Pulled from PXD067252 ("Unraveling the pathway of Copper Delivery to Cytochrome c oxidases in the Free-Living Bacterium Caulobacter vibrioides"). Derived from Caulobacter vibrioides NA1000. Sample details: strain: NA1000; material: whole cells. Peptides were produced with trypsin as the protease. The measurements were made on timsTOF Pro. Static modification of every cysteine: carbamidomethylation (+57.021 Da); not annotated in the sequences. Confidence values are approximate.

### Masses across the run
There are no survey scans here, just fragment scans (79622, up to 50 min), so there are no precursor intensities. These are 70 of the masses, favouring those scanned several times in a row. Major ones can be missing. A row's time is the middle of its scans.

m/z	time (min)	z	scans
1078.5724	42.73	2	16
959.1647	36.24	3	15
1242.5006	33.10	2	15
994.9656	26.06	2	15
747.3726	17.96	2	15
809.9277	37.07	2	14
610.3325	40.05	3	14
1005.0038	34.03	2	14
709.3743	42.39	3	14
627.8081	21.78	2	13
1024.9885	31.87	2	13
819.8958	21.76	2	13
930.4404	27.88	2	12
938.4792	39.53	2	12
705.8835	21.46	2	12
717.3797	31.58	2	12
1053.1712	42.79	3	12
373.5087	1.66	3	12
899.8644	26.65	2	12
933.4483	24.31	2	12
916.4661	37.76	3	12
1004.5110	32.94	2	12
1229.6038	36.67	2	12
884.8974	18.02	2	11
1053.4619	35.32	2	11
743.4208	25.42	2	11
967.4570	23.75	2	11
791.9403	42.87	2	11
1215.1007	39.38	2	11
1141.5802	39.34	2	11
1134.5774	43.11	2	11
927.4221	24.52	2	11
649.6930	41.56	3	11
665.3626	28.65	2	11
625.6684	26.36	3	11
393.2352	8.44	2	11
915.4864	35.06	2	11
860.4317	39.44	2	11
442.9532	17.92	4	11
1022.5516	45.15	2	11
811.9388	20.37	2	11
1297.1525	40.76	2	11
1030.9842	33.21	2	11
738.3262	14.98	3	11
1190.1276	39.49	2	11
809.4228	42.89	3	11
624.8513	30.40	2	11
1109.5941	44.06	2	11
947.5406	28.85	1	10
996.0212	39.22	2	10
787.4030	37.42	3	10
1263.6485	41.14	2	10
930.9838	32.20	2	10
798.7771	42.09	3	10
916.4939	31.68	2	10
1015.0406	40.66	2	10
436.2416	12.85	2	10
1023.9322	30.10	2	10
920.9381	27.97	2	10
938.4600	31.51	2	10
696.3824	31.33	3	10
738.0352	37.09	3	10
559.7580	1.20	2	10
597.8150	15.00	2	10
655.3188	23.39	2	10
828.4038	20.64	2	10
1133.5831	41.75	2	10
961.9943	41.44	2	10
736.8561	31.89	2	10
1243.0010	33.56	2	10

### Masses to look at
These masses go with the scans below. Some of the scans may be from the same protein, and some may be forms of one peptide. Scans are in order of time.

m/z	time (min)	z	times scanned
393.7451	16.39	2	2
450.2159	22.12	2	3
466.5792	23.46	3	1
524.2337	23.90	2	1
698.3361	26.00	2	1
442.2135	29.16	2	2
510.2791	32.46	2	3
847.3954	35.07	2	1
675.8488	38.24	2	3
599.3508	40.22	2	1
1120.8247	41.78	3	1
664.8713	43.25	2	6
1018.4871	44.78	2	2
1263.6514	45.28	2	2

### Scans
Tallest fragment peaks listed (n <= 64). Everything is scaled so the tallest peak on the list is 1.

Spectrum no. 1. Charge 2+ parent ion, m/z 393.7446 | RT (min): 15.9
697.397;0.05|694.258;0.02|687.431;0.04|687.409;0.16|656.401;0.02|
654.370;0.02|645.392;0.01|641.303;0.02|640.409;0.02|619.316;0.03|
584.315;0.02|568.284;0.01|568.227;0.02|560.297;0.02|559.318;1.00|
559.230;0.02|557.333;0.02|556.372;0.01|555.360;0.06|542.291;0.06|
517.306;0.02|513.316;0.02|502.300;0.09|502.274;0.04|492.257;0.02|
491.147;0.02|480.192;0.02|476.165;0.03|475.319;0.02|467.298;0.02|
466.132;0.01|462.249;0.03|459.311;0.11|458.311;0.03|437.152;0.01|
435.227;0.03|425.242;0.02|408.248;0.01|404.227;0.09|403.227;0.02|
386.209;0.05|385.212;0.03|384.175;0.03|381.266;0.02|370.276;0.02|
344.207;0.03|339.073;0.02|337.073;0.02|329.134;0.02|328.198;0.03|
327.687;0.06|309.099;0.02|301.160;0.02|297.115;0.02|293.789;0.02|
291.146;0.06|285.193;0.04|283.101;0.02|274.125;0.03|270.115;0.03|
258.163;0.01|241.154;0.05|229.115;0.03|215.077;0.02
Explained peaks:
- y3 +LDR, 403.227
- y4 +V, 502.300
- y5 +G, 559.318
- y6 +K, 687.409
- y6++, 344.207
- b3 +VKG, 285.193
- y3-H2O, 385.212
- y3-NH3, 386.209
- y5-NH3, 542.291
- internal LD, 229.115
Best hit: VKGVLDR (fairly high, 95%)

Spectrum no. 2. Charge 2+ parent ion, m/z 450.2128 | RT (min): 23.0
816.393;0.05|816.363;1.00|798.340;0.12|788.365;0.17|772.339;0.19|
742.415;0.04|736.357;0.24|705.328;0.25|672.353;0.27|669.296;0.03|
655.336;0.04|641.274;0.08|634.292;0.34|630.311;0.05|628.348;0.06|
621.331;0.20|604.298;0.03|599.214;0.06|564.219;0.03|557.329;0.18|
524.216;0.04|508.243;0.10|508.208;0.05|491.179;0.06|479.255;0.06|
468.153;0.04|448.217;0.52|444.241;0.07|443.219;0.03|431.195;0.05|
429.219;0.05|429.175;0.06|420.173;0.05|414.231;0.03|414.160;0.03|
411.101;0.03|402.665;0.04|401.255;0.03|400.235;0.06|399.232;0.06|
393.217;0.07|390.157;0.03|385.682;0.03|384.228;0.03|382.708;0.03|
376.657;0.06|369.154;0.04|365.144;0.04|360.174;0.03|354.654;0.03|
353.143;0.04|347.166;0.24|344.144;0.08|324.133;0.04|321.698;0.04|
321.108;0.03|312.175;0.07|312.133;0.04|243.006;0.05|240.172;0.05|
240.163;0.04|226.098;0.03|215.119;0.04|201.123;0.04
Explained peaks:
- y3 +M(ox)VK, 393.217
- y4 +D, 508.243
- y5 +I, 621.331
- y6 +D, 736.357
- y5-CH4SO, 557.329
- y5-NH3, 604.298
- y6-CH4SO, 672.353
- y6-NH3++, 360.174
Best hit: YDIDM(ox)VK (fairly high, 90%)

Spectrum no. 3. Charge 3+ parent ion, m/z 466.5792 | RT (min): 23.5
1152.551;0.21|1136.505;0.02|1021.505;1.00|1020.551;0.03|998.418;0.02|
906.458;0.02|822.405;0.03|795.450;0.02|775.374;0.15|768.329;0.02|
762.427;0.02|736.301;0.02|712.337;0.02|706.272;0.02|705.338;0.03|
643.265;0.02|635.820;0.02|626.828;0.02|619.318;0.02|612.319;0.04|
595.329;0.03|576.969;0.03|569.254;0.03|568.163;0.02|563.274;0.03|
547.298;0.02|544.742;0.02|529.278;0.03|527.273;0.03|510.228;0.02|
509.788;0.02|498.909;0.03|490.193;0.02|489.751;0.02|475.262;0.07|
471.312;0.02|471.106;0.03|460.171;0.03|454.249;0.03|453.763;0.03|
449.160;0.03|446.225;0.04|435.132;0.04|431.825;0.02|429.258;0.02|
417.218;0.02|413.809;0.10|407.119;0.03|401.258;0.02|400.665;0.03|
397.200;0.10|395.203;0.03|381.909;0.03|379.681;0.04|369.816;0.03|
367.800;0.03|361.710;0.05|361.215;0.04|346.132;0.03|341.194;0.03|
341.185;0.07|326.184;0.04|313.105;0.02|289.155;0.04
Explained peaks: none
Best hit: unassigned

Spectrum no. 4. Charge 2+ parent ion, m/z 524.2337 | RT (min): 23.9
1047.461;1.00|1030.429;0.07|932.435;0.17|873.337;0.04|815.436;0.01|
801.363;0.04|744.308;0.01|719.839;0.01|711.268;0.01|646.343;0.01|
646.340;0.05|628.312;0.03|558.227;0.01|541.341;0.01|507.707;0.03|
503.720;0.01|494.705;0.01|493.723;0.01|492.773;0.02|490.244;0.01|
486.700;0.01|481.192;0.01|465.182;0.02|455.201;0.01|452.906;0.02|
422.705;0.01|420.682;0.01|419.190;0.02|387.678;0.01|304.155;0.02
Explained peaks:
- y3 +WER, 490.244
- y4 +R, 646.343
- y7 +NGD, 932.435
- b5, 558.227
- b6 +W, 744.308
- y6-NH3, 801.363
- precursor, 1047.461
Best hit: DNGDRWER (high, 99%)

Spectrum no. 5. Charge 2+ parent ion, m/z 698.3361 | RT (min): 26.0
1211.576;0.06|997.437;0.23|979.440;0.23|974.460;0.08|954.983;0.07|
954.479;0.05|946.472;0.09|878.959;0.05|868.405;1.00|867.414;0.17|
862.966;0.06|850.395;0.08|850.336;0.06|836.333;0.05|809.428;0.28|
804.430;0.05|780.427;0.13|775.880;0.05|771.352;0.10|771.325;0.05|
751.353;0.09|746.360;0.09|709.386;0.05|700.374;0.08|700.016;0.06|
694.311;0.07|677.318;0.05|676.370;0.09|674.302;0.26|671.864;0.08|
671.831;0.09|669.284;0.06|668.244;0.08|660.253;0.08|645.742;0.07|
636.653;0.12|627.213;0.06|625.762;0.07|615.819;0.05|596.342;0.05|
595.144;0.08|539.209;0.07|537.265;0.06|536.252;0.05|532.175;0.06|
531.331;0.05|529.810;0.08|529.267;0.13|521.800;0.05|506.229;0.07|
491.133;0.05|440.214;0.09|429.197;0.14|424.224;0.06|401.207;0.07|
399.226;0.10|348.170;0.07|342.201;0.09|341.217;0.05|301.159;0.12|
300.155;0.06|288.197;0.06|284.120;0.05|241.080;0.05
Explained peaks:
- y6, 674.302
- y7 +P, 771.352
- y8 +P, 868.405
- y9 +E, 997.437
- b3 +ADL, 300.155
- b4 +V, 399.226
- y8-H2O, 850.395
- y9-H2O, 979.440
- internal LVE, 342.201
Best hit: ADLVEPPPEDDAK (fairly high, 90%)

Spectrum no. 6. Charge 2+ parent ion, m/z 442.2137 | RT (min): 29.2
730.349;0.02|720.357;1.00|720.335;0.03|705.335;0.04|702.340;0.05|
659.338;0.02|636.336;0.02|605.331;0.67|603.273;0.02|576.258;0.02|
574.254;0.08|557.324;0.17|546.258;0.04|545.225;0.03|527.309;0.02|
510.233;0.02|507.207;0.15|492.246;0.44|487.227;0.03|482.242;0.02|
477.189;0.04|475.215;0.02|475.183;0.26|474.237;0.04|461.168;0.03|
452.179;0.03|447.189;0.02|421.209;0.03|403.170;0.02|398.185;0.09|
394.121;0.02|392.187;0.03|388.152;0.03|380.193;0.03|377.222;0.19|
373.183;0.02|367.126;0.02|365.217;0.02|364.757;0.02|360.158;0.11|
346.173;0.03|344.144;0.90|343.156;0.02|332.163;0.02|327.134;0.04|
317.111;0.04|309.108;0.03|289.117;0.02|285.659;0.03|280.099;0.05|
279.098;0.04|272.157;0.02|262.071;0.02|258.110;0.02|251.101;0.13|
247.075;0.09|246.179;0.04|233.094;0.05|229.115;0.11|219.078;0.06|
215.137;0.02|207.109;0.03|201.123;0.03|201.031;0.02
Relative to scan 2, the neutral mass is about 16.00 Da lighter. Moved by the same mass: that scan's y3 to 377.222, y4 to 492.246, y5 to 605.331, y6 to 720.357.
Explained peaks:
- y2 +VK, 246.179
- y3 +M, 377.222
- y4 +D, 492.246
- y5 +I, 605.331
- y6 +D, 720.357
- b2 +YD, 279.098
- b3 +I, 392.187
- b4 +D, 507.207
- y4-H2O, 474.237
- y4-NH3, 475.215
- y6-H2O, 702.340
- a2, 251.101
- internal DM-CO, 219.078
- internal DM, 247.075
- internal DID, 344.144
- internal IDM, 360.158
- internal DIDM, 475.183
Best hit: YDIDMVK (high, 99%)

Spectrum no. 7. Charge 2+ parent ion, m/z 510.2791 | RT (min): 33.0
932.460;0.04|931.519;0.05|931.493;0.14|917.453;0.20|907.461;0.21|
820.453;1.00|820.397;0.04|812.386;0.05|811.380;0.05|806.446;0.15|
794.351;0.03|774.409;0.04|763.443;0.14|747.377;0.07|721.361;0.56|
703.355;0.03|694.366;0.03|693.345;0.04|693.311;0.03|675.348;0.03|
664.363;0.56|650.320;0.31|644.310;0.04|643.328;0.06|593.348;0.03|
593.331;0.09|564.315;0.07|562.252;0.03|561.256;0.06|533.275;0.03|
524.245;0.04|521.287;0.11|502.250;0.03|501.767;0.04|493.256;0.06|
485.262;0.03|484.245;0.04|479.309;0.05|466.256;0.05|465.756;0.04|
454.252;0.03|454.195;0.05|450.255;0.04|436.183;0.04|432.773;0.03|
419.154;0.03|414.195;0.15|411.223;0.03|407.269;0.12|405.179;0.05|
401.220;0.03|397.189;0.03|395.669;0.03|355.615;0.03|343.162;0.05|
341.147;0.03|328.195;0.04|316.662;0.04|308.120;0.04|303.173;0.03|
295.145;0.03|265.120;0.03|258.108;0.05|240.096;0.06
Explained peaks:
- y3 +FLK, 407.269
- y5 +DA, 593.331
- y6 +A, 664.363
- y7 +V, 763.443
- y8 +G, 820.453
- y9-NH3, 931.493
- y9-H2O++, 465.756
- y9-NH3++, 466.256
- b3-NH3, 240.096
- b6-H2O, 524.245
- precursor-NH3++, 501.767
- internal ADA, 258.108
- internal GVAD, 343.162
- internal ADAF, 405.179
Best hit: AQGVADAFLK (high, 99%)

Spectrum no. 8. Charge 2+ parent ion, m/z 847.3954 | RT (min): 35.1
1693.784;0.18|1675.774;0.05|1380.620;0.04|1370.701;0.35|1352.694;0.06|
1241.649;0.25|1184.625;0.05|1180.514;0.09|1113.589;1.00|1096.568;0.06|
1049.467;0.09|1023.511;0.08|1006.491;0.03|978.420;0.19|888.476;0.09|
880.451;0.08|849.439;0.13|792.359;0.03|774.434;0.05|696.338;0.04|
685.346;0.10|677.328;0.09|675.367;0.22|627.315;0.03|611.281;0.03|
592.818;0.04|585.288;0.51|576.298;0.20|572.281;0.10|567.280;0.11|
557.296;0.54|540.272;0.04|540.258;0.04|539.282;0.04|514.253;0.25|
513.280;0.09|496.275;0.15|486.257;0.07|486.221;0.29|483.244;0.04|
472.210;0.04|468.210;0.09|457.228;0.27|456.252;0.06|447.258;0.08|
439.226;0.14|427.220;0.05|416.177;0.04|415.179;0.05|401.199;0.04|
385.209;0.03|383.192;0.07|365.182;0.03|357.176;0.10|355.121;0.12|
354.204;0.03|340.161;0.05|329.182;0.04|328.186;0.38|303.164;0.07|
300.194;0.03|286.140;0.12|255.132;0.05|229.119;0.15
Explained peaks:
- y6, 572.281
- y8 +GY, 792.359
- y10 +GE, 978.420
- y11 +A, 1049.467
- y12 +M, 1180.514
- y14 +SL, 1380.620
- b4, 401.199
- b4-H2O, 383.192
- b5-H2O, 496.275
- b6-H2O, 627.315
- precursor, 1693.784
Best hit: ELASLMAGEGYGGEPGR (fairly high, 90%)

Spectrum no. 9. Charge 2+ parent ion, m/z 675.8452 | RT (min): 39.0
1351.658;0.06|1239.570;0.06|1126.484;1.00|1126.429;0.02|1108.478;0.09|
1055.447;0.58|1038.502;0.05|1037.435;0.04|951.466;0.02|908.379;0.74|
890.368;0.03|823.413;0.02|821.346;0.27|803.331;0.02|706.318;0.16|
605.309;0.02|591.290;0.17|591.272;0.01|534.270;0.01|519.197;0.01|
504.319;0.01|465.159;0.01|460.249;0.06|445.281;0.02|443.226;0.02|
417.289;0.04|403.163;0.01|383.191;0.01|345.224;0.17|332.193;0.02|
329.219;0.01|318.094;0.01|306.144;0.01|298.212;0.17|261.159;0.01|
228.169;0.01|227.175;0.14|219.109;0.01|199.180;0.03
Explained peaks:
- y4, 534.270
- y5 +A, 605.309
- y7 +FA, 823.413
- y9 +GA, 951.466
- y10 +S, 1038.502
- b4-NH3, 383.191
Best hit: AQLSGAFAAMDLR (fairly high, 90%)
Probable co-eluting peptide: LIAFSDDMDGLR (2+), giving b2 227.175, b3 298.212, y3 345.224, b4 445.281, y4 460.249, y5 591.290, y6 706.318, y7 821.346, y8 908.379, y9 1055.447, y10 1126.484, y11 1239.570

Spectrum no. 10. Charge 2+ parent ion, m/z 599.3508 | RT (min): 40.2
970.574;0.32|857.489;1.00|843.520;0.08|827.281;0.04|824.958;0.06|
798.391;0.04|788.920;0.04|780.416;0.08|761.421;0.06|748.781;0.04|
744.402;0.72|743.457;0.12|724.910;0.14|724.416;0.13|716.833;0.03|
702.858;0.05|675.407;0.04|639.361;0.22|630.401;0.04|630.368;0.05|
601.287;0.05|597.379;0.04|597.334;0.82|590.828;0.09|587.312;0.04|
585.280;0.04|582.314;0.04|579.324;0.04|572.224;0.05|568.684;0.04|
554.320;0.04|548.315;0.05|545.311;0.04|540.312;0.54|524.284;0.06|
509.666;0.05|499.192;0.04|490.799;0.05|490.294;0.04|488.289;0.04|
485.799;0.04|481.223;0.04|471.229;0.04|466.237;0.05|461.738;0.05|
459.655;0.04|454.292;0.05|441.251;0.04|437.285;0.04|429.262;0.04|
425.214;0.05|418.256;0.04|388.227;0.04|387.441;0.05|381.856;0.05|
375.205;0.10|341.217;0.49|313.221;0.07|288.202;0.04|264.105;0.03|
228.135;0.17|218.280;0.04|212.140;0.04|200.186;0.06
Explained peaks:
- y6, 540.312
- y7 +G, 597.334
- y8 +F, 744.402
- y9 +L, 857.489
- y10 +I, 970.574
- b2 +NL, 228.135
- b3 +I, 341.217
- a3, 313.221
Best hit: NLILFGPPAAGK (fairly high, 90%)

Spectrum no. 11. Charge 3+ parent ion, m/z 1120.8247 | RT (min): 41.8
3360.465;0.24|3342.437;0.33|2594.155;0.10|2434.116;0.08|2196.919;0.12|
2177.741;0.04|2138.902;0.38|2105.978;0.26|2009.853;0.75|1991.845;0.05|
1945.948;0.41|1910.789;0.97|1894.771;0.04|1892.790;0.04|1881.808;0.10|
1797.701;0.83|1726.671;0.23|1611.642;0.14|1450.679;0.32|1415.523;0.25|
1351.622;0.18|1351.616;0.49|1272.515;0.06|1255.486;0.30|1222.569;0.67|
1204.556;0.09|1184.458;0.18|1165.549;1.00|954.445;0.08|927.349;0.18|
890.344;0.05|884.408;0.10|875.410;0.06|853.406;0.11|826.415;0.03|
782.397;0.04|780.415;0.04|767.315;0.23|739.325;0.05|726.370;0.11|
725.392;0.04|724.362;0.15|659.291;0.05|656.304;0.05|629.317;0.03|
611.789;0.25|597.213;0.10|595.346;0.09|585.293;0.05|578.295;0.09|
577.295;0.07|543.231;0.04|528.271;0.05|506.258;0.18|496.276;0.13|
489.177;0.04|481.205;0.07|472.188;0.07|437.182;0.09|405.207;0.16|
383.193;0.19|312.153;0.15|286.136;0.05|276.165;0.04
Explained peaks:
- y2 +TR, 276.165
- y3 +E, 405.207
- y4 +T, 506.258
- y5 +A, 577.295
- y6 +F, 724.362
- y7 +E, 853.406
- y8 +T, 954.445
- y10 +PN, 1165.549
- y11 +G, 1222.569
- y11++, 611.789
- y12 +E, 1351.616
- y13 +V, 1450.679
- y16++ +DAI, 875.410
- y18 +PV, 1945.948
- y19 +C, 2105.978
- y22 +QEA, 2434.116
- y23 +C, 2594.155
- b3 +CIY, 437.182
- b4 +C, 597.213
- b6 +GL, 767.315
- b7 +C, 927.349
- b9 +QE, 1184.458
- b10 +A, 1255.486
- b11 +C, 1415.523
- b13 +PV, 1611.642
- b14 +D, 1726.671
- b15 +A, 1797.701
- b16 +I, 1910.789
- b17 +V, 2009.853
- b18 +E, 2138.902
- y11-H2O, 1204.556
- b16-H2O, 1892.790
- b17-H2O, 1991.845
- a6, 739.325
- precursor, 3360.465
- internal PVD, 312.153
- internal PVDA, 383.193
- internal CPVD, 472.188
- internal CQEA, 489.177
- internal PVDAI, 496.276
- internal PVDAIV, 595.346
Best hit: CIYCGLCQEACPVDAIVEGPNTEFATETR (high, 99%)

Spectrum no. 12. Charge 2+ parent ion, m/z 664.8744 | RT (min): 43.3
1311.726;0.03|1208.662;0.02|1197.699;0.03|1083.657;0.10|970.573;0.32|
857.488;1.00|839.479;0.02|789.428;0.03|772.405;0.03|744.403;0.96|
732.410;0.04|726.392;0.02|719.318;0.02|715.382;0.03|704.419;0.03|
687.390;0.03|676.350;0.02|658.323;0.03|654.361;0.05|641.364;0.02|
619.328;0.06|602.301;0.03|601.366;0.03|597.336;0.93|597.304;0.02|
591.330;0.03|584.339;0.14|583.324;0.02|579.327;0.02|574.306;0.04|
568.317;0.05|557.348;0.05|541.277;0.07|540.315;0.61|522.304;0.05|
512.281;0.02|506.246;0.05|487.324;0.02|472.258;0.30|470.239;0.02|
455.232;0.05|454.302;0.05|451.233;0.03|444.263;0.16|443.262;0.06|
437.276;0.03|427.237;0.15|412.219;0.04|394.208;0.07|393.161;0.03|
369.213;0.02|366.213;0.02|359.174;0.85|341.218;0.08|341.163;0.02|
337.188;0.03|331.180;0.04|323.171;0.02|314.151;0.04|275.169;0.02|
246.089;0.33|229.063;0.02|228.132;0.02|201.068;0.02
Relative to scan 10, this peptide measures about 131.05 Da heavier. Recurring here: scan 10's y6, y7, y8, y9 and y10. Moved by the same mass: that scan's b2 to 359.174 (b3 here), b3 to 472.258 (b4 here).
Explained peaks:
- y3 +AGK, 275.169
- y5 +PA, 443.262
- y6 +P, 540.315
- y7 +G, 597.336
- y8 +F, 744.403
- y9 +L, 857.488
- y10 +I, 970.573
- y11 +L, 1083.657
- y12 +N, 1197.699
- b2 +MN, 246.089
- b3 +L, 359.174
- b4 +I, 472.258
- b6 +LF, 732.410
- b7 +G, 789.428
- b2-NH3, 229.063
- b3-H2O, 341.163
- b4-NH3, 455.232
- b5-NH3, 568.317
- b6-NH3, 715.382
- b7-NH3, 772.405
- a3, 331.180
- a4, 444.263
- a6, 704.419
- internal NL, 228.132
- internal GPPA, 323.171
- internal PPAA, 337.188
- internal NLI, 341.218
- internal PPAAG, 394.208
- internal NLIL, 454.302
Best hit: MNLILFGPPAAGK (high, 99%)

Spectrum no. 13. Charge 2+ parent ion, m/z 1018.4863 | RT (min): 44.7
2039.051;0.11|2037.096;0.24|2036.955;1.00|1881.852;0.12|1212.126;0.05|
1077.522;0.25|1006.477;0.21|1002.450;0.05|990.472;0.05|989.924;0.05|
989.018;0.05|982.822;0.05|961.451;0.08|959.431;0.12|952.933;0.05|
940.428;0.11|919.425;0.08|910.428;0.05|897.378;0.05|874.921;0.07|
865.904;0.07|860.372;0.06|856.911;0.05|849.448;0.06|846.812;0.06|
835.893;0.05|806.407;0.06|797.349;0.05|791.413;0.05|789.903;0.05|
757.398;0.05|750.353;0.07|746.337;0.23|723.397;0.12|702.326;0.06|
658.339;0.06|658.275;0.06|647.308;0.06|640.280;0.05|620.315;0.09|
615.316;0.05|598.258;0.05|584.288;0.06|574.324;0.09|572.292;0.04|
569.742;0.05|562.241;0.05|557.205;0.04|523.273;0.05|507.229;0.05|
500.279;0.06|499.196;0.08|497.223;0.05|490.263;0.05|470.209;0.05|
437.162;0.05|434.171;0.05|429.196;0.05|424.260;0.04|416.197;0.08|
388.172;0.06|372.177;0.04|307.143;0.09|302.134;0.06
Explained peaks:
- y2 +CK, 307.143
- y4 +EA, 507.229
- y5 +L, 620.315
- y9, 1006.477
- y10 +A, 1077.522
- y16++, 874.921
- y17++ +M, 940.428
- b4, 416.197
- b7 +CVA, 746.337
- b8 +N, 860.372
- b9 +V, 959.431
- y16-H2O++, 865.904
- b6-NH3, 658.275
- internal ELE, 372.177
Best hit: GVMQCVANVASAVELEACK (high, 99%)

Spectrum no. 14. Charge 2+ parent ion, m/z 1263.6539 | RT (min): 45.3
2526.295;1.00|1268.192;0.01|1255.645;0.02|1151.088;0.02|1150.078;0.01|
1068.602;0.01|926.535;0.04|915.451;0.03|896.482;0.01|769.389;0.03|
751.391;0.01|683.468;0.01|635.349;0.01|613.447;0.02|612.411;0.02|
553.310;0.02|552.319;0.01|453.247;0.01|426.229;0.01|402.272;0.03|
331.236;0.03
Explained peaks:
- y3 +LAK, 331.236
- y4 +A, 402.272
- y6 +PL, 612.411
- y10, 926.535
- y12 +AA, 1068.602
- y24++, 1150.078
- b5, 453.247
- b6 +V, 552.319
- b9 +TDF, 915.451
- b7-H2O, 635.349
- precursor, 2526.295
Best hit: VQGPAVTDFMDTPVAAADGAPLALAK (fairly high, 90%)

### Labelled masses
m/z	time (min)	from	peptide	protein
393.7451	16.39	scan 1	VKGVLDR	adk
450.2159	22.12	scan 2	YDIDM(ox)VK	nuoI
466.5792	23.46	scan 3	no label	-
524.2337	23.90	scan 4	DNGDRWER	nuoI
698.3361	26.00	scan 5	ADLVEPPPEDDAK	Uncharacterized protein (A0A0H3C7N4)
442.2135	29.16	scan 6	YDIDMVK	nuoI
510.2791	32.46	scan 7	AQGVADAFLK	Uncharacterized protein (A0A0H3C7N4)
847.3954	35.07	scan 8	ELASLMAGEGYGGEPGR	Uncharacterized protein (A0A0H3C7N4)
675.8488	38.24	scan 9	AQLSGAFAAMDLR	Uncharacterized protein (A0A0H3C7N4)
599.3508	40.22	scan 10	NLILFGPPAAGK	adk
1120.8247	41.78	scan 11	CIYCGLCQEACPVDAIVEGPNTEFATETR	nuoI
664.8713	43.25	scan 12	MNLILFGPPAAGK	adk
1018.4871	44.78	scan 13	GVMQCVANVASAVELEACK	Uncharacterized protein (A0A0H3C7N4)
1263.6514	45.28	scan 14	VQGPAVTDFMDTPVAAADGAPLALAK	Uncharacterized protein (A0A0H3C7N4)

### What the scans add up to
- Scans 1, 10 and 12: 3 peptides of Adenylate kinase (adk, B8H4F5). These scans cover residues 1-13 and 49-55 of its 191 residues.
- Scans 2, 4, 6 and 11: 3 peptides of NADH-quinone oxidoreductase subunit I (nuoI, Q9A6Y4). These scans cover residues 96-131 and 143-150 of its 163 residues.
- Scans 5, 7, 8, 9, 13 and 14: 6 peptides of Uncharacterized protein (CCNA_00729, A0A0H3C7N4). These scans cover residues 27-36, 110-126, 230-242, 320-332, 381-399 and 406-431 of its 434 residues.